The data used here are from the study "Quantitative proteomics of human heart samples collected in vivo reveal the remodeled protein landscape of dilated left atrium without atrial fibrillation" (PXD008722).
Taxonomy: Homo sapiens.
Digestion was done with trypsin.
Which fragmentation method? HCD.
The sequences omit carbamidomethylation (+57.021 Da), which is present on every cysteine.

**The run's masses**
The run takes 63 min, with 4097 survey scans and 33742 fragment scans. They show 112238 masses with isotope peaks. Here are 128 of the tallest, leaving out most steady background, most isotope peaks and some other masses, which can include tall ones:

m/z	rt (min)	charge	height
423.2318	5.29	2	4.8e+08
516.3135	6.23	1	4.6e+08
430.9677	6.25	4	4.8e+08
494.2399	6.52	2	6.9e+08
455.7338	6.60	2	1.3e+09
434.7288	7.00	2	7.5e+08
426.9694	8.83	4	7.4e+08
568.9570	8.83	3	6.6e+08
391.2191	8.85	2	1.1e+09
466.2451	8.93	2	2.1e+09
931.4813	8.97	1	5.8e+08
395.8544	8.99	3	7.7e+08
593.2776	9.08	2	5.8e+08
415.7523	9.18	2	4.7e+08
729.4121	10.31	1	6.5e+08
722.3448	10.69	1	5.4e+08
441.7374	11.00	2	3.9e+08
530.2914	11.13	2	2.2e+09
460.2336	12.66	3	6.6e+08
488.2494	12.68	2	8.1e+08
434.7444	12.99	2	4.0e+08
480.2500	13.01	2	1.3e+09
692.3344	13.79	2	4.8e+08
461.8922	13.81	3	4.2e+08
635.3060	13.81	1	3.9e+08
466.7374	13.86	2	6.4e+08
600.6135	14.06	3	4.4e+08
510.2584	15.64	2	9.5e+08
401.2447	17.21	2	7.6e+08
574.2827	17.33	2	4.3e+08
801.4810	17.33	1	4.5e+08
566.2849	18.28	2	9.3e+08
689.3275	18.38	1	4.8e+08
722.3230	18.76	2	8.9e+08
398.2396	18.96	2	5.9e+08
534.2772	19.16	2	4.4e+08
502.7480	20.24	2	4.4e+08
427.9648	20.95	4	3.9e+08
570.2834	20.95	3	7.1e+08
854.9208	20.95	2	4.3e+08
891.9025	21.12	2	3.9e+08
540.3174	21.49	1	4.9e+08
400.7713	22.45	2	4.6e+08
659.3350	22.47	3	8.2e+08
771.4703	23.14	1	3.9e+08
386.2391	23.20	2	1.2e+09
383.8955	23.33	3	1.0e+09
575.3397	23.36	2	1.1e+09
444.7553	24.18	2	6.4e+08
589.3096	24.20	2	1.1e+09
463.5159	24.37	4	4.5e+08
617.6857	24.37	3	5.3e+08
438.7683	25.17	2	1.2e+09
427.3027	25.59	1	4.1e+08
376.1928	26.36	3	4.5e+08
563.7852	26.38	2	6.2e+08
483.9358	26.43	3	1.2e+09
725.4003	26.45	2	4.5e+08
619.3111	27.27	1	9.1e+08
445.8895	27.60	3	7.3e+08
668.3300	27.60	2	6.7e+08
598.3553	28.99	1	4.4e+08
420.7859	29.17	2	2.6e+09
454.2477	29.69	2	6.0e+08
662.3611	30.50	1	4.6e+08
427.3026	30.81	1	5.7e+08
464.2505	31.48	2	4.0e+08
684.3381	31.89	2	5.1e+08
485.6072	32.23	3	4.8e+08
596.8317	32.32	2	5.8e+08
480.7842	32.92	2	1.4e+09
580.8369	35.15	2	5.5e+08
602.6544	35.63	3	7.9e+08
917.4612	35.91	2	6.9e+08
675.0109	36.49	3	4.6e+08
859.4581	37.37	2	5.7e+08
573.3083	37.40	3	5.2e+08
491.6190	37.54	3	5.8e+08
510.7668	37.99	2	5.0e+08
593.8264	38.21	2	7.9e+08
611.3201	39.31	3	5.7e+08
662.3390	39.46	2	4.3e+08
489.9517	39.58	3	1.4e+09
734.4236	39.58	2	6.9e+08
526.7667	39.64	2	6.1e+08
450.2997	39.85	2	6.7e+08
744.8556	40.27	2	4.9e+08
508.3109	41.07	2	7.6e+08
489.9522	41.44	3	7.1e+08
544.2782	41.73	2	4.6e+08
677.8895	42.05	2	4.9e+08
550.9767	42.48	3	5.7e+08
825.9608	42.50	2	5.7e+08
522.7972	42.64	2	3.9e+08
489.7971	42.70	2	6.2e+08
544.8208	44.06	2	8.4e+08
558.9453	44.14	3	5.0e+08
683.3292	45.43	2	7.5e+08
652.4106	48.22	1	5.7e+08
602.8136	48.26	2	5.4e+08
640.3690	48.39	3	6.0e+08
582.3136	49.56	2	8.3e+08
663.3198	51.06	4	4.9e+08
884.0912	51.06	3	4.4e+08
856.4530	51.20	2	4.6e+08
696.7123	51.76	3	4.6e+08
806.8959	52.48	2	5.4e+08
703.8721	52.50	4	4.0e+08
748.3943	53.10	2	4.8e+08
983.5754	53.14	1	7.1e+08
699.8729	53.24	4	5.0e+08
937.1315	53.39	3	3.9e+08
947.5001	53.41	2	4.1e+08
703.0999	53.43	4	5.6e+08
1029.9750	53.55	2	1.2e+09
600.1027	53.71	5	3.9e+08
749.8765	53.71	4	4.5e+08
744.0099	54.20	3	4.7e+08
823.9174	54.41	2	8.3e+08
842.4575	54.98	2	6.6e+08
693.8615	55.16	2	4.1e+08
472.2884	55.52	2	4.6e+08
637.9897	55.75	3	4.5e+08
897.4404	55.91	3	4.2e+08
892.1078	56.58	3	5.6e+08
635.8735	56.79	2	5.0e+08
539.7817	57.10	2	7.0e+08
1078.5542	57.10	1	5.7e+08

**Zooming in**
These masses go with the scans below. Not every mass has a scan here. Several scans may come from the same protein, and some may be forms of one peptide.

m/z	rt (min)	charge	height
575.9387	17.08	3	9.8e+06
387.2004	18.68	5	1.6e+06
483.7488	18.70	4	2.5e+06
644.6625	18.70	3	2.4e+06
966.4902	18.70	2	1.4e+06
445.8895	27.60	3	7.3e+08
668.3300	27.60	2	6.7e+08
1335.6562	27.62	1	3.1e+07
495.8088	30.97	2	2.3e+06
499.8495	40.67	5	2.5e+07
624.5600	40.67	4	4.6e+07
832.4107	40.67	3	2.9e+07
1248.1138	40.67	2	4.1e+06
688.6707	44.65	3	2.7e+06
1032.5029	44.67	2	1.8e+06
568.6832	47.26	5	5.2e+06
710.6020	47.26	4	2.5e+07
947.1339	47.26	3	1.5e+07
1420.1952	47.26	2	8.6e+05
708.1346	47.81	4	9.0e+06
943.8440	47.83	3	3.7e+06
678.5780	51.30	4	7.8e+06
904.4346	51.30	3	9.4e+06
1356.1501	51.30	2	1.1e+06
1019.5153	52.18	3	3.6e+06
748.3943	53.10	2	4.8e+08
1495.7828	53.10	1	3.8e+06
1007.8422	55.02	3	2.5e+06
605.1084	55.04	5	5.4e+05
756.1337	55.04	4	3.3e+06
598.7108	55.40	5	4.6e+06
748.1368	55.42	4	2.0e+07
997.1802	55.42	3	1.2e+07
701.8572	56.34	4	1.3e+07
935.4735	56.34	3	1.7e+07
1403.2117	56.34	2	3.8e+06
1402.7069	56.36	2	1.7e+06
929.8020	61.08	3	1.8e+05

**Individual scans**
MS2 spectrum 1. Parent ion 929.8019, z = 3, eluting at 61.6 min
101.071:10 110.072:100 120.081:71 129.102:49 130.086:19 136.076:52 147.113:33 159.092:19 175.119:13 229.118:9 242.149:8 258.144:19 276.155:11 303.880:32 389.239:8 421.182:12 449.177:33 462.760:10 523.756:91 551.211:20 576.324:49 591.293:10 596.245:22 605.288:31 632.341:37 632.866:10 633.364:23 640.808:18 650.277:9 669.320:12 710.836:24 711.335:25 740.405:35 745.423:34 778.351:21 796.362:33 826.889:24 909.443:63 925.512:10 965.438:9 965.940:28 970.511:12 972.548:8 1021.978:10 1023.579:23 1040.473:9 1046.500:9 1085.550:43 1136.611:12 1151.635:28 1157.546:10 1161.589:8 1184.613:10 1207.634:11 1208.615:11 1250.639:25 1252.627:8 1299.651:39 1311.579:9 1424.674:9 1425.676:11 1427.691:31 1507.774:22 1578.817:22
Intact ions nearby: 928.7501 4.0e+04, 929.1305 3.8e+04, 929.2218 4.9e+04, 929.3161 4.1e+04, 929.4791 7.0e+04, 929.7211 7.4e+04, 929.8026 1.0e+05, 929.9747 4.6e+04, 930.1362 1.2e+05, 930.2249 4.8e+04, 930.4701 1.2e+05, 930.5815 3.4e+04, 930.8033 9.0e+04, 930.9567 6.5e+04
Assignment: [Gln->pyro-Glu]-QEAHFSLIHYAGTVDYNILGWLEK
Assignment confidence: confident, 99%
Protein: Myosin-6 (MYH6, P13533)
Peak identities:
* 101.07 = Q immonium
* 110.07 = H immonium
* 120.08 = F immonium
* 129.10 = y1-H2O
* 130.09 = y1-NH3
* 136.08 = Y immonium
* 147.11 = y1
* 159.09 = W immonium
* 258.14 = y2-H2O
* 276.16 = y2
* 389.24 = y3
* 421.18 = a4
* 449.18 = b4
* 523.76 = b9^2
* 596.25 = b5
* 605.29 = b10^2
* 632.34 = y5
* 640.81 = b11^2
* 669.32 = b12^2
* 710.84 = b13-H2O^2
* 711.34 = b13-H2O^2 13C
* 745.42 = y6
* 778.35 = b7-H2O
* 796.36 = b7
* 826.89 = b15^2
* 909.44 = b8
* 965.44 = b17^2
* 972.55 = y8
* 1021.98 = b18^2
* 1046.50 = b9
* 1161.59 = y20-NH3^2
* 1250.64 = y10
* 1507.77 = y13
* 1578.82 = y14

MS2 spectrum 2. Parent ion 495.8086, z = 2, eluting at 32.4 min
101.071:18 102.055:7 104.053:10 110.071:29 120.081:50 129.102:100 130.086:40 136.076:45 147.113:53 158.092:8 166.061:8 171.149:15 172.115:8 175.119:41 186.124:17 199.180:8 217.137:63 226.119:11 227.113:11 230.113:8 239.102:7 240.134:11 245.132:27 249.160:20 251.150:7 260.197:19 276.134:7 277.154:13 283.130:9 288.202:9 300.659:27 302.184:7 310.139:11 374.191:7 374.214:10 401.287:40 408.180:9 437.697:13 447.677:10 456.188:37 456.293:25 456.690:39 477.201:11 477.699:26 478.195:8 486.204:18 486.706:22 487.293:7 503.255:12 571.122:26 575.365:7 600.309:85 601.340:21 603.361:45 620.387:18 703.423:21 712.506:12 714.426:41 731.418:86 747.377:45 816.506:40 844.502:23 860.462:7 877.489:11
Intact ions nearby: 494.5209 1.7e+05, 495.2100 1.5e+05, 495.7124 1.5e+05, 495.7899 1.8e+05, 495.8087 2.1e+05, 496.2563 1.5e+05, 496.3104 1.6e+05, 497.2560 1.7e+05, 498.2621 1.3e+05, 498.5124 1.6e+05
Assignment: SRVIFQLK
Assignment confidence: probable, 95%
Protein: Myosin-6 (MYH6, P13533) (or a close relative)
Peak identities:
* 101.07 = Q immonium
* 120.08 = F immonium
* 129.10 = y1-H2O
* 130.09 = y1-NH3
* 147.11 = y1
* 227.11 = b2-NH3
* 260.20 = y2
* 302.18 = b5^2
* 456.29 = b4
* 487.29 = p-NH3^2
* 575.37 = a5
* 603.36 = b5
* 703.42 = a6
* 731.42 = b6
* 816.51 = a7
* 844.50 = b7

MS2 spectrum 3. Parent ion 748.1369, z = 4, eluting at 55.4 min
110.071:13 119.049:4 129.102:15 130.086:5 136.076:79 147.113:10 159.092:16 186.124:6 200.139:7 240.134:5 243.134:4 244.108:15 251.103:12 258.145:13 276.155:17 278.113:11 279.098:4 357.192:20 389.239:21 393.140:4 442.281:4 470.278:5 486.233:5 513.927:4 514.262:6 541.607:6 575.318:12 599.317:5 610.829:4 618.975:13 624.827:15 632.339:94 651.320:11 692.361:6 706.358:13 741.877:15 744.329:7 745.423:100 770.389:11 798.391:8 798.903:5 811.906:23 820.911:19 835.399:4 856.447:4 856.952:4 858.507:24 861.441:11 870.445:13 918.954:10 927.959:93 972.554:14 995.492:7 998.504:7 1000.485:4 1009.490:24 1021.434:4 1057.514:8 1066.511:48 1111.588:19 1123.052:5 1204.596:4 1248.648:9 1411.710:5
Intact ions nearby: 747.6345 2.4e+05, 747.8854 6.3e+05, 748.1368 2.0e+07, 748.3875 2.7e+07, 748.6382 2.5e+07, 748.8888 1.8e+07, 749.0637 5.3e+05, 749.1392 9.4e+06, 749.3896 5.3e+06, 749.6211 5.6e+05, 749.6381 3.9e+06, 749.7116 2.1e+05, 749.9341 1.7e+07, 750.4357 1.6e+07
Relative to scan 1, this peptide measures about 202.13 Da heavier. Shared peaks include that scan's y1, y2, y3, y5, y6 and y8. Moved by the same mass: scan 1's b4 to 651.32 (b6 here), b5 to 798.39 (b7 here), b7 to 998.50 (b9 here), b8 to 1111.59 (b10 here), b9 to 1248.65 (b11 here).
Assignment: GKQEAHFSLIHYAGTVDYNILGWLEK
Assignment confidence: confident, 99%
Protein: Myosin-6 (MYH6, P13533)
Peak identities:
* 110.07 = H immonium
* 129.10 = y1-H2O
* 130.09 = y1-NH3
* 136.08 = Y immonium
* 147.11 = y1
* 159.09 = W immonium
* 186.12 = b2
* 243.13 = internal LE
* 244.11 = internal GW
* 251.10 = internal DY-CO
* 258.15 = y2-H2O
* 276.16 = y2
* 278.11 = internal YN
* 279.10 = internal DY
* 357.19 = internal LGW
* 389.24 = y3
* 393.14 = internal DYN
* 470.28 = internal ILGW
* 486.23 = internal GWLE
* 513.93 = b14^3
* 514.26 = b5
* 575.32 = y4
* 618.98 = b17^3
* 624.83 = b11^2
* 632.34 = y5
* 651.32 = b6
* 706.36 = b12^2
* 741.88 = b13^2
* 745.42 = y6
* 770.39 = b14^2
* 798.39 = b7
* 811.91 = b15-H2O^2
* 820.91 = b15^2
* 858.51 = y7
* 861.44 = b16-H2O^2
* 870.45 = b16^2
* 918.95 = b17-H2O^2
* 927.96 = b17^2
* 972.55 = y8
* 998.50 = b9
* 1000.49 = b18-H2O^2
* 1009.49 = b18^2
* 1057.51 = b19-H2O^2
* 1066.51 = b19^2
* 1111.59 = b10
* 1123.05 = b20^2
* 1248.65 = b11
* 1411.71 = b12

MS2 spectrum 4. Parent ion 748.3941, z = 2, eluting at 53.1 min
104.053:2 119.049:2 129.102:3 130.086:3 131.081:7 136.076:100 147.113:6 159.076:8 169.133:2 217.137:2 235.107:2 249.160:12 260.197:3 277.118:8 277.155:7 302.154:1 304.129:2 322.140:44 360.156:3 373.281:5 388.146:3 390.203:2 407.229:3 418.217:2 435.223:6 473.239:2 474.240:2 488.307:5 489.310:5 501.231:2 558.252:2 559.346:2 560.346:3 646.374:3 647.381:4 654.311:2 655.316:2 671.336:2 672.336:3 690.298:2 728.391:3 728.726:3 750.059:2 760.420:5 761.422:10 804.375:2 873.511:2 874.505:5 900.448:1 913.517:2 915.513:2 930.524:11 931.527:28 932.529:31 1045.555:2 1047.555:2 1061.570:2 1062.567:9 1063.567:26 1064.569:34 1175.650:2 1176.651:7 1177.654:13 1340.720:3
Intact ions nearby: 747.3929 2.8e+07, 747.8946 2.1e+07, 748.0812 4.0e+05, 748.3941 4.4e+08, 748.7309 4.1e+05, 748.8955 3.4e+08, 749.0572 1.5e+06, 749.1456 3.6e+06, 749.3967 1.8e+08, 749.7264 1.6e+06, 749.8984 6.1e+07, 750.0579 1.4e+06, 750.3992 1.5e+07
Assignment: SAYLMGLNSADLLK
Assignment confidence: confident, 99%
Protein: Myosin-6 (MYH6, P13533) (or a close relative)
Peak identities:
* 104.05 = M immonium
* 129.10 = y1-H2O
* 130.09 = y1-NH3
* 131.08 = a2
* 136.08 = Y immonium
* 147.11 = y1
* 159.08 = b2
* 235.11 = internal AY
* 249.16 = internal YL-CO
* 260.20 = y2
* 277.16 = internal YL
* 302.15 = internal LMG
* 304.13 = b3-H2O
* 322.14 = b3
* 373.28 = y3
* 388.15 = internal NSAD
* 407.23 = a4
* 435.22 = b4
* 488.31 = y4
* 559.35 = y5
* 646.37 = y6
* 760.42 = y7
* 873.51 = y8
* 930.52 = y9
* 1061.57 = y10

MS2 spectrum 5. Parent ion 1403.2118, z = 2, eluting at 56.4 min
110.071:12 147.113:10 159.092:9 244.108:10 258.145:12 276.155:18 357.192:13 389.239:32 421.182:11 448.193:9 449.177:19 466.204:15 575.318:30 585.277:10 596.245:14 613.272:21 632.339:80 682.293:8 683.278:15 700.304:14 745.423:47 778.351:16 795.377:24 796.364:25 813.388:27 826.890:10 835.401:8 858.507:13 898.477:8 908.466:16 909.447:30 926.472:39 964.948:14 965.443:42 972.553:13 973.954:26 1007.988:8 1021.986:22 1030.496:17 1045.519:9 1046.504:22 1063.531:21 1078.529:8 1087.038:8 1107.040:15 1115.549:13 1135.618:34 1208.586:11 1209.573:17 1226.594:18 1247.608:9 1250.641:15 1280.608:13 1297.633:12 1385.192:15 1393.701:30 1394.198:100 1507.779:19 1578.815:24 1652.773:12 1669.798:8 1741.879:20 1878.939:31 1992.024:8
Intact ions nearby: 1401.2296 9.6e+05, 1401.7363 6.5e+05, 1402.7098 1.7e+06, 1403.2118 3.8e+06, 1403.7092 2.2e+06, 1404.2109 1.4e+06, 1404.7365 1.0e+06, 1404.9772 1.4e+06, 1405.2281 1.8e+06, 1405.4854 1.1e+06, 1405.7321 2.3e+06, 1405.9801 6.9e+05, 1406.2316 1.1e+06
Assignment: QEAHFSLIHYAGTVDYNILGWLEK via the M+1 peak
Assignment confidence: confident, 99%
Protein: Myosin-6 (MYH6, P13533)
Peak identities:
* 110.07 = H immonium
* 147.11 = y1
* 159.09 = W immonium
* 244.11 = internal GW
* 258.15 = y2-H2O
* 276.16 = y2
* 357.19 = internal LGW
* 389.24 = y3
* 448.19 = b4-H2O
* 449.18 = b4-NH3
* 466.20 = b4
* 575.32 = y4
* 585.28 = a5
* 596.25 = b5-NH3
* 613.27 = b5
* 632.34 = y5
* 682.29 = b6-H2O
* 683.28 = b6-NH3
* 700.30 = b6
* 745.42 = y6
* 795.38 = b7-H2O
* 796.36 = b7-NH3
* 813.39 = b7
* 826.89 = b15-NH3^2
* 835.40 = b15^2
* 858.51 = y7
* 898.48 = a8
* 908.47 = b8-H2O
* 909.45 = b8-NH3
* 926.47 = b8
* 964.95 = b17-H2O^2
* 965.44 = b17-NH3^2
* 972.55 = y8
* 973.95 = b17^2
* 1021.99 = b18-NH3^2
* 1030.50 = b18^2
* 1045.52 = b9-H2O
* 1046.50 = b9-NH3
* 1063.53 = b9
* 1078.53 = b19-NH3^2
* 1087.04 = b19^2
* 1107.04 = b20-NH3^2
* 1115.55 = b20^2
* 1135.62 = y9
* 1208.59 = b21^2
* 1209.57 = b10-NH3
* 1226.59 = b10
* 1250.64 = y10
* 1280.61 = b11-NH3
* 1297.63 = b11
* 1393.70 = p-H2O^2
* 1394.20 = p-NH3^2
* 1507.78 = y13
* 1578.82 = y14
* 1652.77 = b15-NH3
* 1669.80 = b15
* 1741.88 = y15
* 1878.94 = y16
* 1992.02 = y17

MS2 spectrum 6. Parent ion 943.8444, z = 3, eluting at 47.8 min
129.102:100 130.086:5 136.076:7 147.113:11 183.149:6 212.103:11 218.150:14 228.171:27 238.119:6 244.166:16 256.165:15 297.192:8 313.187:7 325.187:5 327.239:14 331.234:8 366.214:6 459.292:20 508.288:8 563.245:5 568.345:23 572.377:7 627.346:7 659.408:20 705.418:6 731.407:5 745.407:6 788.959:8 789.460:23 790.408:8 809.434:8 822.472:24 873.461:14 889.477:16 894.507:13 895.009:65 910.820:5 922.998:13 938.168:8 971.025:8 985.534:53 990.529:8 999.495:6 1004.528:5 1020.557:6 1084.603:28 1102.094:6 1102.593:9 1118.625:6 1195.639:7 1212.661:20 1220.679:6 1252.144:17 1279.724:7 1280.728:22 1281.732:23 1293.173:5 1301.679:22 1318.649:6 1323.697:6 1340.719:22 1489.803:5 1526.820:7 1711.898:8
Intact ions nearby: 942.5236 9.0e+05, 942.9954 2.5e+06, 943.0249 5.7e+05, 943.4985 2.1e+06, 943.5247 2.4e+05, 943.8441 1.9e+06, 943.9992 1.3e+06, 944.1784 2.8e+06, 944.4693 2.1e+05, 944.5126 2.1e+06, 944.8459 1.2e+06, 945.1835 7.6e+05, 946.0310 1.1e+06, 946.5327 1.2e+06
Assignment: VKVGNEYVTKGQSVQQVYYSIGALAK
Assignment confidence: confident, 99%
Protein: Myosin-6 (MYH6, P13533)
Peak identities:
* 129.10 = y1-H2O
* 130.09 = y1-NH3
* 136.08 = Y immonium
* 147.11 = y1
* 218.15 = y2
* 228.17 = b2
* 256.17 = internal ALA
* 313.19 = internal GALA
* 327.24 = b3
* 331.23 = y3
* 459.29 = y5
* 572.38 = y6
* 627.35 = b6
* 659.41 = y7
* 745.41 = b14^2
* 790.41 = b7
* 809.43 = b15^2
* 822.47 = y8
* 873.46 = b16^2
* 889.48 = b8
* 910.82 = y25^3
* 923.00 = b17^2
* 938.17 = p-NH3^3
* 971.03 = y18^2
* 985.53 = y9
* 990.53 = b9
* 1004.53 = b18^2
* 1020.56 = y19^2
* 1084.60 = y10
* 1102.09 = y20^2
* 1102.59 = y20^2 13C
* 1118.63 = b10
* 1195.64 = y11-NH3
* 1212.66 = y11
* 1252.14 = y23^2
* 1293.17 = y24-NH3^2
* 1301.68 = y24^2
* 1323.70 = y12-NH3
* 1340.72 = y12
* 1489.80 = b14
* 1526.82 = y14
* 1711.90 = y16

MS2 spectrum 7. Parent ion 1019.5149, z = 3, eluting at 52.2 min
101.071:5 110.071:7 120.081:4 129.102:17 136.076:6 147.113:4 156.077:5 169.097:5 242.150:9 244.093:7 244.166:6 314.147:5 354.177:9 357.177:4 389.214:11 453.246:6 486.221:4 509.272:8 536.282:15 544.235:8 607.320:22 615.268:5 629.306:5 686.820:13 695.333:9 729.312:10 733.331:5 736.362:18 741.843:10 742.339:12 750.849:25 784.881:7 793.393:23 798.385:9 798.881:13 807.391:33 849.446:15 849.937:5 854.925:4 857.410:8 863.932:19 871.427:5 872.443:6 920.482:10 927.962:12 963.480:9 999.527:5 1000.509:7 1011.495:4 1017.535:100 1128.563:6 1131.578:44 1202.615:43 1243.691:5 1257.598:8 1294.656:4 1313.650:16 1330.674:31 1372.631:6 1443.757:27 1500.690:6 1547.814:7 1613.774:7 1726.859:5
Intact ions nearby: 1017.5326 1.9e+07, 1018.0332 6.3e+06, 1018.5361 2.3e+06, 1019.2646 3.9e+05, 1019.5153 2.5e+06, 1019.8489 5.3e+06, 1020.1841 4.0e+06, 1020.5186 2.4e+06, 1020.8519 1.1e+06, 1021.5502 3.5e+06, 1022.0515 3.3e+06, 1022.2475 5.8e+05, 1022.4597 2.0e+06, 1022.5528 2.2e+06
Assignment: KDNAN[Deamidated]ANKGTLEDQIIQANPALEAFGNAK
Assignment confidence: possible, 50%
Runners-up: KDN[Deamidated]ANANKGTLEDQIIQANPALEAFGNAK [possible, 45%]
Protein: Myosin-6 (MYH6, P13533)
Peak identities (top candidate):
* 101.07 = Q immonium
* 120.08 = F immonium
* 129.10 = y1-H2O
* 147.11 = y1
* 169.10 = internal PA
* 242.15 = internal QI
* 244.09 = internal DQ
* 314.15 = internal QAN
* 354.18 = internal ANPA
* 357.18 = internal DQI
* 389.21 = y4
* 486.22 = internal LEDQ
* 509.27 = y10^2
* 536.28 = y5
* 544.24 = b5
* 607.32 = y6
* 615.27 = b6
* 629.31 = b12^2
* 686.82 = b13^2
* 729.31 = b7
* 736.36 = y7
* 741.84 = b14-H2O^2
* 742.34 = b14-NH3^2
* 750.85 = b14^2
* 798.39 = b15-H2O^2
* 798.88 = b15-NH3^2
* 807.39 = b15^2
* 849.45 = y8
* 854.93 = b16-H2O^2
* 857.41 = b8
* 863.93 = b16^2
* 920.48 = y9
* 927.96 = b17^2
* 963.48 = b18^2
* 999.53 = y10-H2O
* 1000.51 = y10-NH3
* 1011.50 = b19-H2O^2
* 1017.54 = y10
* 1128.56 = b11
* 1131.58 = y11
* 1202.62 = y12
* 1257.60 = b12
* 1313.65 = y13-NH3
* 1330.67 = y13
* 1372.63 = b13
* 1443.76 = y14
* 1500.69 = b14
* 1613.77 = b15
* 1726.86 = b16

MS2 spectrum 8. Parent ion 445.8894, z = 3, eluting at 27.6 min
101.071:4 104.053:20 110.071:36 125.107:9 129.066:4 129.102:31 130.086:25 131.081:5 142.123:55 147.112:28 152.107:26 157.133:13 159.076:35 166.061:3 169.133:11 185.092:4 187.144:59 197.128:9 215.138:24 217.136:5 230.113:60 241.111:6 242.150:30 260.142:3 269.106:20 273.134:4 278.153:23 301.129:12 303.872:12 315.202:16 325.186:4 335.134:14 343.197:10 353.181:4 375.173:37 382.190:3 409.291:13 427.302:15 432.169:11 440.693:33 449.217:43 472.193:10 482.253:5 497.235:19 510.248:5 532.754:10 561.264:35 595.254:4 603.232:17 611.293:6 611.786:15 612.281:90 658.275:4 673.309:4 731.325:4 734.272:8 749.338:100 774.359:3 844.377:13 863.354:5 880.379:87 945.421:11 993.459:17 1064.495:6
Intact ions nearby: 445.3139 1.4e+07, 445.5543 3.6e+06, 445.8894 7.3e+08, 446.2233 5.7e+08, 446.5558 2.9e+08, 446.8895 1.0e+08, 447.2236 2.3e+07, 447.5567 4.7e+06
Assignment: LTGAIMHYGNMK
Assignment confidence: confident, 99%
Protein: Myosin-6 (MYH6, P13533)
Peak identities:
* 101.07 = internal GA-CO
* 104.05 = M immonium
* 110.07 = H immonium
* 129.07 = internal GA
* 129.10 = y1-H2O
* 130.09 = y1-NH3
* 131.08 = internal TG-CO
* 147.11 = y1
* 159.08 = internal TG
* 187.14 = a2
* 197.13 = b2-H2O
* 215.14 = b2
* 230.11 = internal TGA
* 241.11 = internal MH-CO
* 242.15 = internal GAI
* 260.14 = y2-H2O
* 269.11 = internal MH
* 273.13 = internal HY-CO
* 278.15 = y2
* 301.13 = internal HY
* 315.20 = a4
* 325.19 = b4-H2O
* 335.13 = internal YGN
* 343.20 = b4
* 375.17 = y6^2
* 382.19 = internal IMH
* 432.17 = internal MHY
* 440.69 = y7^2
* 449.22 = y4
* 472.19 = internal HYGN
* 497.24 = y8^2
* 532.75 = y9^2
* 561.26 = y10^2
* 595.25 = y5-NH3
* 611.79 = y11^2
* 612.28 = y5
* 749.34 = y6
* 863.35 = y7-NH3
* 880.38 = y7
* 993.46 = y8
* 1064.50 = y9

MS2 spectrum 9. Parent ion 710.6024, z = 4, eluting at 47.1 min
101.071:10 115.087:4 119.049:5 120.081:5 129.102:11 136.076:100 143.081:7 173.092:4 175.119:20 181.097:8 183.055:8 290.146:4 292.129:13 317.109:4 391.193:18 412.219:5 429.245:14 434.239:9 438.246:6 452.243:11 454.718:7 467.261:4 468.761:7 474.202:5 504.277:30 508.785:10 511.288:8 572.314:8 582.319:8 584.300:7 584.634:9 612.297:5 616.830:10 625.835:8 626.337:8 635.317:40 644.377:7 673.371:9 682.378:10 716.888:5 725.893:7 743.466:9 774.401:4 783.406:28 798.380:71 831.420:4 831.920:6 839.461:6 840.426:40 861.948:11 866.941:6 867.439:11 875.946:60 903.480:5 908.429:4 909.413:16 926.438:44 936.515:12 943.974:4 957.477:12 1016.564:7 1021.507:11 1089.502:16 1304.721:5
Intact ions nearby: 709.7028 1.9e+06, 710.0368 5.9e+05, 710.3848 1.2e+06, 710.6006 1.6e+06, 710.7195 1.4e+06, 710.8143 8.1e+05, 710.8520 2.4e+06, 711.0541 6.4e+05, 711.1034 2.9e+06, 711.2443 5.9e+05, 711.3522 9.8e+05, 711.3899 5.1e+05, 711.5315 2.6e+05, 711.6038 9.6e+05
Assignment: KRSEAPPHIFSISDNAYQYMLTDR
Assignment confidence: confident, 99%
Protein: Myosin-6 (MYH6, P13533) (or a close relative)
Peak identities:
* 101.07 = Q immonium
* 120.08 = F immonium
* 136.08 = Y immonium
* 175.12 = y1
* 290.15 = y2
* 292.13 = internal YQ
* 317.11 = internal SDN
* 391.19 = y3
* 452.24 = b8^2
* 454.72 = y7-H2O^2
* 504.28 = y4
* 508.79 = b9^2
* 572.31 = b5
* 582.32 = b10^2
* 584.30 = b16^3
* 584.63 = b16^3 13C
* 616.83 = b11-H2O^2
* 625.84 = b11^2
* 626.34 = b11^2 13C
* 635.32 = y5
* 673.37 = b12-H2O^2
* 682.38 = b12^2
* 716.89 = b13-H2O^2
* 725.89 = b13^2
* 774.40 = b14-H2O^2
* 783.41 = b14^2
* 798.38 = y6
* 831.42 = b15-H2O^2
* 831.92 = b15-NH3^2
* 840.43 = b15^2
* 866.94 = b16-H2O^2
* 867.44 = b16-NH3^2
* 875.95 = b16^2
* 903.48 = b8
* 908.43 = y7-H2O
* 909.41 = y7-NH3
* 926.44 = y7
* 957.48 = b17^2
* 1016.56 = b9
* 1021.51 = b18^2
* 1089.50 = y8

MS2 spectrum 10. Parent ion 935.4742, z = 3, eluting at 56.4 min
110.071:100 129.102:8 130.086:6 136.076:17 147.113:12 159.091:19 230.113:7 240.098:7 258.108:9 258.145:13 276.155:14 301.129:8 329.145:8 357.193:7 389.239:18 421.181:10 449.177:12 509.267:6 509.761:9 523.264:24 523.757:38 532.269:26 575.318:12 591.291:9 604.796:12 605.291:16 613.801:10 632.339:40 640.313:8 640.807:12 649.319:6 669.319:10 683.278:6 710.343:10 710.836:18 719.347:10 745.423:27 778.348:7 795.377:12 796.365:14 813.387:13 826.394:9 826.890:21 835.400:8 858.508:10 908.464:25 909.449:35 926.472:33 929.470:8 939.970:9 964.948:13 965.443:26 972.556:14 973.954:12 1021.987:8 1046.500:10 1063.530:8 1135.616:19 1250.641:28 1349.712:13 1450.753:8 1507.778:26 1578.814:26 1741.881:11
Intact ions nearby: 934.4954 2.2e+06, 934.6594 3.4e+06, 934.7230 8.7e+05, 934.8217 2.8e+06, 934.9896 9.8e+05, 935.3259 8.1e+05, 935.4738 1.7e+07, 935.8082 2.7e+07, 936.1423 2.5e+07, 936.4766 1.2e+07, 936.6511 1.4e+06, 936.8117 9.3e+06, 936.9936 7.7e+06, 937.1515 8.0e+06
Compared with scan 1, this peptide measures about 17.02 Da heavier. Shared peaks include that scan's y2, y3, y5, y6, y8, y10, y13 and y14. Moved by the same mass, divided by the ion's charge: scan 1's b7 to 813.39, b8 to 926.47, b9 to 1063.53, b9^2 to 532.27, b10^2 to 613.80.
Assignment: QEAHFSLIHYAGTVDYNILGWLEK
Assignment confidence: confident, 99%
Protein: Myosin-6 (MYH6, P13533)
Peak identities:
* 110.07 = H immonium
* 129.10 = y1-H2O
* 130.09 = y1-NH3
* 136.08 = Y immonium
* 147.11 = y1
* 159.09 = W immonium
* 230.11 = a2
* 240.10 = b2-H2O
* 258.11 = b2
* 258.15 = y2-H2O
* 276.16 = y2
* 301.13 = internal HY
* 329.15 = b3
* 357.19 = internal LGW
* 389.24 = y3
* 449.18 = b4-NH3
* 523.26 = b9-H2O^2
* 523.76 = b9-NH3^2
* 532.27 = b9^2
* 575.32 = y4
* 604.80 = b10-H2O^2
* 605.29 = b10-NH3^2
* 613.80 = b10^2
* 632.34 = y5
* 640.31 = b11-H2O^2
* 640.81 = b11-NH3^2
* 649.32 = b11^2
* 669.32 = b12-NH3^2
* 683.28 = b6-NH3
* 719.35 = b13-H2O^2
* 745.42 = y6
* 795.38 = b7-H2O
* 796.37 = b7-NH3
* 813.39 = b7
* 826.39 = b15-H2O^2
* 826.89 = b15-NH3^2
* 835.40 = b15^2
* 858.51 = y7
* 908.46 = b8-H2O
* 909.45 = b8-NH3
* 926.47 = b8
* 929.47 = p-H2O^3
* 939.97 = y16^2
* 964.95 = b17-H2O^2
* 965.44 = b17-NH3^2
* 972.56 = y8
* 973.95 = b17^2
* 1021.99 = b18-NH3^2
* 1046.50 = b9-NH3
* 1063.53 = b9
* 1135.62 = y9
* 1250.64 = y10
* 1349.71 = y11
* 1450.75 = y12
* 1507.78 = y13
* 1578.81 = y14
* 1741.88 = y15

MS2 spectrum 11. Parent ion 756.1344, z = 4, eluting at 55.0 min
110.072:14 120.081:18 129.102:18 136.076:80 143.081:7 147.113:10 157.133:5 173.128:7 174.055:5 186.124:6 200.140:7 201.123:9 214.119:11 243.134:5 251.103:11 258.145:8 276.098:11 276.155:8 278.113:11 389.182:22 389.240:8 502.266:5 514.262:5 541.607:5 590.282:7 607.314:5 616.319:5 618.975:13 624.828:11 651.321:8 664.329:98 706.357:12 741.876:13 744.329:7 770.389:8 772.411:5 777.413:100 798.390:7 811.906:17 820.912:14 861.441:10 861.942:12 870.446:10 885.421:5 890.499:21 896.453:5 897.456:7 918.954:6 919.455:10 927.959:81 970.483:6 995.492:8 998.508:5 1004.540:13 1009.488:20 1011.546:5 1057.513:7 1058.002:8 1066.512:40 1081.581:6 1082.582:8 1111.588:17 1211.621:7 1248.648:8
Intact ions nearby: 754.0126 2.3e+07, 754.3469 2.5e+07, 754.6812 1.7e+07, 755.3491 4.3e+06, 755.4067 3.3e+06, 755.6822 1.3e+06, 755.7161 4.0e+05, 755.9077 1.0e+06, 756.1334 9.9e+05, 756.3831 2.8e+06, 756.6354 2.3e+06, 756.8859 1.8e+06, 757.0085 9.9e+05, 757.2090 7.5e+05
Relative to scan 3, this peptide measures about 31.99 Da heavier. The peaks in common include that scan's b16^2, b17^2, b17^3, b18^2, b19^2, y1, y2 and y3. Shifted by that mass: that scan's y4 to 607.31, y5 to 664.33, y6 to 777.41, y7 to 890.50, y8 to 1004.54.
Assignment: GKQEAHFSLIHYAGTVDYNILGW[Dioxidation]LEK
Assignment confidence: probable, 90%
Protein: Myosin-6 (MYH6, P13533)
Peak identities:
* 110.07 = H immonium
* 120.08 = F immonium
* 129.10 = y1-H2O
* 136.08 = Y immonium
* 147.11 = y1
* 173.13 = internal SL-CO
* 186.12 = b2
* 201.12 = internal SL
* 243.13 = internal LE
* 258.15 = y2-H2O
* 276.10 = internal GW[Dioxidation]
* 276.16 = y2
* 278.11 = internal YN
* 389.18 = internal LGW[Dioxidation]
* 389.24 = y3
* 502.27 = internal ILGW[Dioxidation]
* 514.26 = b5
* 590.28 = y4-NH3
* 607.31 = y4
* 616.32 = b11-NH3^2
* 618.98 = b17^3
* 624.83 = b11^2
* 651.32 = b6
* 664.33 = y5
* 706.36 = b12^2
* 741.88 = b13^2
* 770.39 = b14^2
* 777.41 = y6
* 798.39 = b7
* 811.91 = b15-H2O^2
* 820.91 = b15^2
* 861.44 = b16-H2O^2
* 861.94 = b16-H2O^2 13C
* 870.45 = b16^2
* 885.42 = b8
* 890.50 = y7
* 918.95 = b17-H2O^2
* 919.46 = b17-H2O^2 13C
* 927.96 = b17^2
* 998.51 = b9
* 1004.54 = y8
* 1009.49 = b18^2
* 1057.51 = b19-H2O^2
* 1058.00 = b19-NH3^2
* 1066.51 = b19^2
* 1111.59 = b10
* 1248.65 = b11

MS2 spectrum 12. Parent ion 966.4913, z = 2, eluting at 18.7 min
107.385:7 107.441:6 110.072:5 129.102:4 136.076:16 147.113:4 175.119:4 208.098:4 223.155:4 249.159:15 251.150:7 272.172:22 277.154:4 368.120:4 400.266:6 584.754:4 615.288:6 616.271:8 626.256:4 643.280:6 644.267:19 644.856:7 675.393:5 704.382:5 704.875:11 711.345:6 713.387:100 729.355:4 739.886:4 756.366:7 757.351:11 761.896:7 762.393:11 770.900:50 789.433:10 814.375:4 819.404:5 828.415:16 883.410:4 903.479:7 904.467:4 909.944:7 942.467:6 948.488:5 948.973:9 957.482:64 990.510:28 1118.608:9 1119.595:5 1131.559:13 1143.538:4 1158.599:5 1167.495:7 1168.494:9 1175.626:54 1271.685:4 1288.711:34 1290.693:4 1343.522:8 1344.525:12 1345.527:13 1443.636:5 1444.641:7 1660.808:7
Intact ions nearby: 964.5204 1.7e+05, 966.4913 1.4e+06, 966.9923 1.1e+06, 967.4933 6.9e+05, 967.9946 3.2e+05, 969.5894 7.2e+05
Assignment: LYDN[Deamidated]HLGKSNNFQKPR
Assignment confidence: confident, 99%
Protein: Myosin-6 (MYH6, P13533)
Peak identities:
* 110.07 = H immonium
* 136.08 = Y immonium
* 175.12 = y1
* 223.16 = internal HL-CO
* 249.16 = a2
* 251.15 = internal HL
* 272.17 = y2
* 277.15 = b2
* 368.12 = internal DN[Deamidated]H
* 400.27 = y3
* 616.27 = a5
* 626.26 = b5-H2O
* 644.27 = b5
* 644.86 = y11^2
* 675.39 = y5
* 704.38 = y12-H2O^2
* 704.88 = y12-NH3^2
* 713.39 = y12^2
* 729.36 = a6
* 757.35 = b6
* 761.90 = y13-H2O^2
* 762.39 = y13-NH3^2
* 770.90 = y13^2
* 789.43 = y6
* 814.38 = b7
* 819.40 = y14-H2O^2
* 828.42 = y14^2
* 903.48 = y7
* 909.94 = y15^2
* 942.47 = b8
* 957.48 = p-H2O^2
* 990.51 = y8
* 1118.61 = y9
* 1143.54 = b10
* 1158.60 = y10-NH3
* 1175.63 = y10
* 1271.69 = y11-NH3
* 1288.71 = y11
* 1660.81 = b14

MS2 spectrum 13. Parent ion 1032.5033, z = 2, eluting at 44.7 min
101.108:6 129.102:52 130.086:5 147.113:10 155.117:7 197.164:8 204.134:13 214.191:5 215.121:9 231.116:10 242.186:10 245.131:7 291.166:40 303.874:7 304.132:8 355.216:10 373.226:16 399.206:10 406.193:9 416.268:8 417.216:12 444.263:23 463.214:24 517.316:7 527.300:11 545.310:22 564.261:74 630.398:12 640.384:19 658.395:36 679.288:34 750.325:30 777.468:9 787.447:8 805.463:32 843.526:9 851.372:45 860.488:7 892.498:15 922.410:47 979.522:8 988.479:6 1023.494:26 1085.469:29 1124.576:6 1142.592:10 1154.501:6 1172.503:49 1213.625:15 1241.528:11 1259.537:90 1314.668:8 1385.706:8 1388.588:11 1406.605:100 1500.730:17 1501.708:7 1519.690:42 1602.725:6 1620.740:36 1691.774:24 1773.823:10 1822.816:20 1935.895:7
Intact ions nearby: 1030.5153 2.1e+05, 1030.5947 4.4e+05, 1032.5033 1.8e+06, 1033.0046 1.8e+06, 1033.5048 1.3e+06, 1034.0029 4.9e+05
Assignment: KLMATLFSSYATADTGDSGK
Assignment confidence: confident, 99%
Protein: Myosin-6 (MYH6, P13533)
Peak identities:
* 101.11 = a1
* 129.10 = y1-H2O
* 130.09 = y1-NH3
* 147.11 = y1
* 204.13 = y2
* 214.19 = a2
* 242.19 = b2
* 245.13 = internal LM
* 291.17 = y3
* 304.13 = internal MAT
* 355.22 = b3-H2O
* 373.23 = b3
* 406.19 = y4
* 416.27 = a4
* 417.22 = internal LMAT
* 444.26 = b4
* 463.21 = y5
* 517.32 = a5
* 527.30 = b5-H2O
* 545.31 = b5
* 564.26 = y6
* 630.40 = a6
* 640.38 = b6-H2O
* 658.40 = b6
* 679.29 = y7
* 750.33 = y8
* 777.47 = a7
* 787.45 = b7-H2O
* 805.46 = b7
* 851.37 = y9
* 892.50 = b8
* 922.41 = y10
* 979.52 = b9
* 1023.49 = p-H2O^2
* 1085.47 = y11
* 1124.58 = b10-H2O
* 1142.59 = b10
* 1154.50 = y12-H2O
* 1172.50 = y12
* 1213.63 = b11
* 1241.53 = y13-H2O
* 1259.54 = y13
* 1314.67 = b12
* 1385.71 = b13
* 1388.59 = y14-H2O
* 1406.61 = y14
* 1500.73 = b14
* 1519.69 = y15
* 1602.73 = y16-H2O
* 1620.74 = y16
* 1691.77 = y17
* 1773.82 = b17
* 1822.82 = y18
* 1935.90 = y19

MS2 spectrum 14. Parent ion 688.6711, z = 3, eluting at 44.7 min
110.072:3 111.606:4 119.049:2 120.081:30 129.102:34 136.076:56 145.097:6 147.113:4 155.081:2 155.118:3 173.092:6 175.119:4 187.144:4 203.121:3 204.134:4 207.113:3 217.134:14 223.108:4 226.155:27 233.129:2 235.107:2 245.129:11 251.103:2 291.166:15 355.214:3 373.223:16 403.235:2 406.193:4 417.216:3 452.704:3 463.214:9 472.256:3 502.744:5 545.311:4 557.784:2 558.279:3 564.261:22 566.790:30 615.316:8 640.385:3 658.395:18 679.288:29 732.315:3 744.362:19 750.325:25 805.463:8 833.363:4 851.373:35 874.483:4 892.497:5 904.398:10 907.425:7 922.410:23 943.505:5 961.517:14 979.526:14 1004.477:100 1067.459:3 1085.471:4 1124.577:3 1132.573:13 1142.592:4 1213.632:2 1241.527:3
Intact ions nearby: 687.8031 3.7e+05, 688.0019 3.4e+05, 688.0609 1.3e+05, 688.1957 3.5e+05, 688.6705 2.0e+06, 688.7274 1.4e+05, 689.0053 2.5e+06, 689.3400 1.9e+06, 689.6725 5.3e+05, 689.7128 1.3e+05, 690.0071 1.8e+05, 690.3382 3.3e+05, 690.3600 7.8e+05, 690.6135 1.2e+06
The same neutral mass as scan 13, in a different charge state and at about the same time. Recurring here: that scan's y4, y5, y6, y7, y8, y9, y10 and y11.
Assignment: KLMATLFSSYATADTGDSGK
Assignment confidence: confident, 99%
Protein: Myosin-6 (MYH6, P13533)
Peak identities:
* 120.08 = F immonium
* 129.10 = y1-H2O
* 136.08 = Y immonium
* 145.10 = internal AT-CO
* 147.11 = y1
* 155.08 = internal AT-H2O
* 173.09 = internal AT
* 204.13 = y2
* 207.11 = internal FS-CO
* 223.11 = y5-H2O^2
* 235.11 = internal FS
* 251.10 = internal SY
* 291.17 = y3
* 355.21 = b3-H2O
* 373.22 = b3
* 403.24 = b7^2
* 406.19 = y4
* 417.22 = internal LMAT
* 452.70 = y10-H2O^2
* 463.21 = y5
* 545.31 = b5
* 564.26 = y6
* 640.39 = b6-H2O
* 658.40 = b6
* 679.29 = y7
* 732.32 = y8-H2O
* 750.33 = y8
* 805.46 = b7
* 833.36 = y9-H2O
* 851.37 = y9
* 874.48 = b8-H2O
* 892.50 = b8
* 904.40 = y10-H2O
* 922.41 = y10
* 961.52 = b9-H2O
* 979.53 = b9
* 1067.46 = y11-H2O
* 1085.47 = y11
* 1124.58 = b10-H2O
* 1142.59 = b10
* 1213.63 = b11
* 1241.53 = y13-H2O

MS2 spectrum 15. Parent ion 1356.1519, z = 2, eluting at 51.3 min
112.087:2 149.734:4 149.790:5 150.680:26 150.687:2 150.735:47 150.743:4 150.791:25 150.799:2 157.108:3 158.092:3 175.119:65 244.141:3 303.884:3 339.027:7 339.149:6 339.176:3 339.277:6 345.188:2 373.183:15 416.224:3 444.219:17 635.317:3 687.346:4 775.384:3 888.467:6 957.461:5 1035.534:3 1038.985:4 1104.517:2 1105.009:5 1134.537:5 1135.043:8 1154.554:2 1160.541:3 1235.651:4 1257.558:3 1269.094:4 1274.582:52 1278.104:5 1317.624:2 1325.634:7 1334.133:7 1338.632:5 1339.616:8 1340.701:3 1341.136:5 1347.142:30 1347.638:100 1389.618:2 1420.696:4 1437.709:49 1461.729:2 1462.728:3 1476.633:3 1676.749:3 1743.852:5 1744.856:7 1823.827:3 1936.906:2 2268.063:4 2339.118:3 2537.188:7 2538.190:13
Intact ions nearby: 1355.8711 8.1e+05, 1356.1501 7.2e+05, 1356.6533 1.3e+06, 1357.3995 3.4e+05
Compared with scan 9, the neutral mass is about 128.09 Da lighter. The peaks in common include scan 9's y1 and y5. Moved by the same mass, divided by the ion's charge: scan 9's b5 to 444.22 (b4 here), b8 to 775.38 (b7 here), b9 to 888.47 (b8 here), b18^2 to 957.46 (b17^2 here).
Assignment: RSEAPPHIFSISDNAYQYMLTDR
Assignment confidence: confident, 99%
Protein: Myosin-6 (MYH6, P13533) (or a close relative)
Peak identities:
* 112.09 = R-NH3 immonium
* 157.11 = y1-H2O
* 158.09 = y1-NH3
* 175.12 = y1
* 244.14 = b2
* 345.19 = a3
* 373.18 = b3
* 416.22 = a4
* 444.22 = b4
* 635.32 = y5
* 775.38 = b7
* 888.47 = b8
* 957.46 = b17^2
* 1035.53 = b9
* 1038.99 = b18^2
* 1104.52 = b19^2
* 1134.54 = y19^2
* 1135.04 = y19^2 13C
* 1160.54 = y9
* 1235.65 = b11
* 1257.56 = y10-NH3
* 1269.09 = b22^2
* 1274.58 = y10
* 1278.10 = y22^2
* 1347.14 = p-H2O^2
* 1347.64 = p-NH3^2
* 1389.62 = y11
* 1420.70 = b13-NH3
* 1437.71 = b13
* 1476.63 = y12
* 1676.75 = y14
* 1823.83 = y15
* 1936.91 = y16
* 2268.06 = y19
* 2339.12 = y20
* 2537.19 = b22
* 2538.19 = b22 13C

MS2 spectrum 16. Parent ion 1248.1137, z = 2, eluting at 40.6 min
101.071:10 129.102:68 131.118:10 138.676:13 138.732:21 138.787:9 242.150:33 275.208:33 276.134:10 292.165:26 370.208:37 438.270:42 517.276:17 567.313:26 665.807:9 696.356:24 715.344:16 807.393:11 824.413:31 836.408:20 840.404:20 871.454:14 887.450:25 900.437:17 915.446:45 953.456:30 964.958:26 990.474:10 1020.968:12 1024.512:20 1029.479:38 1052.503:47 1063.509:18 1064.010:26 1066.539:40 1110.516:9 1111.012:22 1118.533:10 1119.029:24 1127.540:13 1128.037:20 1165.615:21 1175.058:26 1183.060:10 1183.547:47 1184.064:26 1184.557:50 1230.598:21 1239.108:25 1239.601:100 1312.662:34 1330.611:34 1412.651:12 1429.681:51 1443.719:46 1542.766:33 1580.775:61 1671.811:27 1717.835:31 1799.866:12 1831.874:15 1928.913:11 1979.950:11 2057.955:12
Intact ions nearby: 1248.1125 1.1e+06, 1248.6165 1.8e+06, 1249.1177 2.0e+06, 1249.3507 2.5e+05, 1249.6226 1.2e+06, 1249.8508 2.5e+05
Assignment: LQQFFNHHMFVLEQEEYKK
Assignment confidence: confident, 99%
Protein: Myosin-6 (MYH6, P13533) (or a close relative)
Peak identities:
* 101.07 = Q immonium
* 129.10 = y1-H2O
* 242.15 = b2
* 275.21 = y2
* 276.13 = internal QF
* 292.17 = internal YK
* 370.21 = b3
* 438.27 = y3
* 517.28 = b4
* 567.31 = y4
* 665.81 = b10^2
* 696.36 = y5
* 715.34 = b11^2
* 807.39 = y6-NH3
* 824.41 = y6
* 836.41 = b13^2
* 887.45 = a7
* 900.44 = b14^2
* 915.45 = b7
* 953.46 = y7
* 964.96 = b15^2
* 1020.97 = b16-NH3^2
* 1024.51 = a8
* 1029.48 = b16^2
* 1052.50 = b8
* 1063.51 = y16^2
* 1064.01 = y16^2 13C
* 1066.54 = y8
* 1111.01 = b17^2
* 1118.53 = y17-H2O^2
* 1119.03 = y17-NH3^2
* 1127.54 = y17^2
* 1128.04 = y17^2 13C
* 1165.62 = y9
* 1175.06 = b18^2
* 1183.06 = y18-NH3^2
* 1183.55 = b9
* 1184.56 = b9 13C
* 1239.11 = p-H2O^2
* 1239.60 = p-NH3^2
* 1330.61 = b10
* 1412.65 = b11-NH3
* 1429.68 = b11
* 1443.72 = y11
* 1542.77 = b12
* 1580.78 = y12
* 1671.81 = b13
* 1717.84 = y13
* 1799.87 = b14
* 1831.87 = y14
* 1928.91 = b15
* 2057.96 = b16

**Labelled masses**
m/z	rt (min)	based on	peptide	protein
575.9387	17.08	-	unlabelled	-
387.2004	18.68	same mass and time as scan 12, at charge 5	LYDN[Deamidated]HLGKSNNFQKPR	MYH6
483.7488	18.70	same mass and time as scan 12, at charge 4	LYDN[Deamidated]HLGKSNNFQKPR	MYH6
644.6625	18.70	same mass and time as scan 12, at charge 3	LYDN[Deamidated]HLGKSNNFQKPR	MYH6
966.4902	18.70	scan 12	LYDN[Deamidated]HLGKSNNFQKPR	MYH6
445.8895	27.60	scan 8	LTGAIMHYGNMK	MYH6
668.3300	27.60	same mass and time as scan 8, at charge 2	LTGAIMHYGNMK	MYH6
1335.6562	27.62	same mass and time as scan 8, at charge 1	LTGAIMHYGNMK	MYH6
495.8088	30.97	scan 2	SRVIFQLK	MYH6 (or a close relative)
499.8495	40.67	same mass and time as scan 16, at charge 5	LQQFFNHHMFVLEQEEYKK	MYH6 (or a close relative)
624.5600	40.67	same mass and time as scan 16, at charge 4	LQQFFNHHMFVLEQEEYKK	MYH6 (or a close relative)
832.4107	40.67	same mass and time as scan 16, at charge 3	LQQFFNHHMFVLEQEEYKK	MYH6 (or a close relative)
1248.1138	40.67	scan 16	LQQFFNHHMFVLEQEEYKK	MYH6 (or a close relative)
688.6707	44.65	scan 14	KLMATLFSSYATADTGDSGK	MYH6
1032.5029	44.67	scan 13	KLMATLFSSYATADTGDSGK	MYH6
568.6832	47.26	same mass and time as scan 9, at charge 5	KRSEAPPHIFSISDNAYQYMLTDR	MYH6 (or a close relative)
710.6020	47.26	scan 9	KRSEAPPHIFSISDNAYQYMLTDR	MYH6 (or a close relative)
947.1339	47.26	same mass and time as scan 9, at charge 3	KRSEAPPHIFSISDNAYQYMLTDR	MYH6 (or a close relative)
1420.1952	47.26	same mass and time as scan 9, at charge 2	KRSEAPPHIFSISDNAYQYMLTDR	MYH6 (or a close relative)
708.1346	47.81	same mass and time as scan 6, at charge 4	VKVGNEYVTKGQSVQQVYYSIGALAK	MYH6
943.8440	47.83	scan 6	VKVGNEYVTKGQSVQQVYYSIGALAK	MYH6
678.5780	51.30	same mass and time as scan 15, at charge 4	RSEAPPHIFSISDNAYQYMLTDR	MYH6 (or a close relative)
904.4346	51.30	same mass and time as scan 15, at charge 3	RSEAPPHIFSISDNAYQYMLTDR	MYH6 (or a close relative)
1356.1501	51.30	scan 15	RSEAPPHIFSISDNAYQYMLTDR	MYH6 (or a close relative)
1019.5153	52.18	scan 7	KDNAN[Deamidated]ANKGTLEDQIIQANPALEAFGNAK (site uncertain)	MYH6
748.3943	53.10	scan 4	SAYLMGLNSADLLK	MYH6 (or a close relative)
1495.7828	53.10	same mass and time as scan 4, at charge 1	SAYLMGLNSADLLK	MYH6 (or a close relative)
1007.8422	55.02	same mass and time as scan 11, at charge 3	GKQEAHFSLIHYAGTVDYNILGW[Dioxidation]LEK	MYH6
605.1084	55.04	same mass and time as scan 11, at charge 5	GKQEAHFSLIHYAGTVDYNILGW[Dioxidation]LEK	MYH6
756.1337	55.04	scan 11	GKQEAHFSLIHYAGTVDYNILGW[Dioxidation]LEK	MYH6
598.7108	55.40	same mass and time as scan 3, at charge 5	GKQEAHFSLIHYAGTVDYNILGWLEK	MYH6
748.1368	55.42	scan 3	GKQEAHFSLIHYAGTVDYNILGWLEK	MYH6
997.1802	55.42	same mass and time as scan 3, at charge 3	GKQEAHFSLIHYAGTVDYNILGWLEK	MYH6
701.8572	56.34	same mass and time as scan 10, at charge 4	QEAHFSLIHYAGTVDYNILGWLEK	MYH6
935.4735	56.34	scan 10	QEAHFSLIHYAGTVDYNILGWLEK	MYH6
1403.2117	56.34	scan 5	QEAHFSLIHYAGTVDYNILGWLEK via the M+1 peak	MYH6
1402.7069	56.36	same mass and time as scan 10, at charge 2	QEAHFSLIHYAGTVDYNILGWLEK	MYH6
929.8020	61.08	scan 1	[Gln->pyro-Glu]-QEAHFSLIHYAGTVDYNILGWLEK	MYH6

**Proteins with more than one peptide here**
- Scans 1, 2, 3, 4, 5, 6, 7, 8, 9, 10, 11, 12, 13, 14, 15 and 16: 12 peptides of Myosin-6 (MYH6, P13533). These scans cover residues 146-169, 207-235, 272-279, 353-364, 385-398, 405-430, 486-504, 553-568, 572-597 and 616-635 of its 1939 residues. 5 of the peptides could also come from a close relative.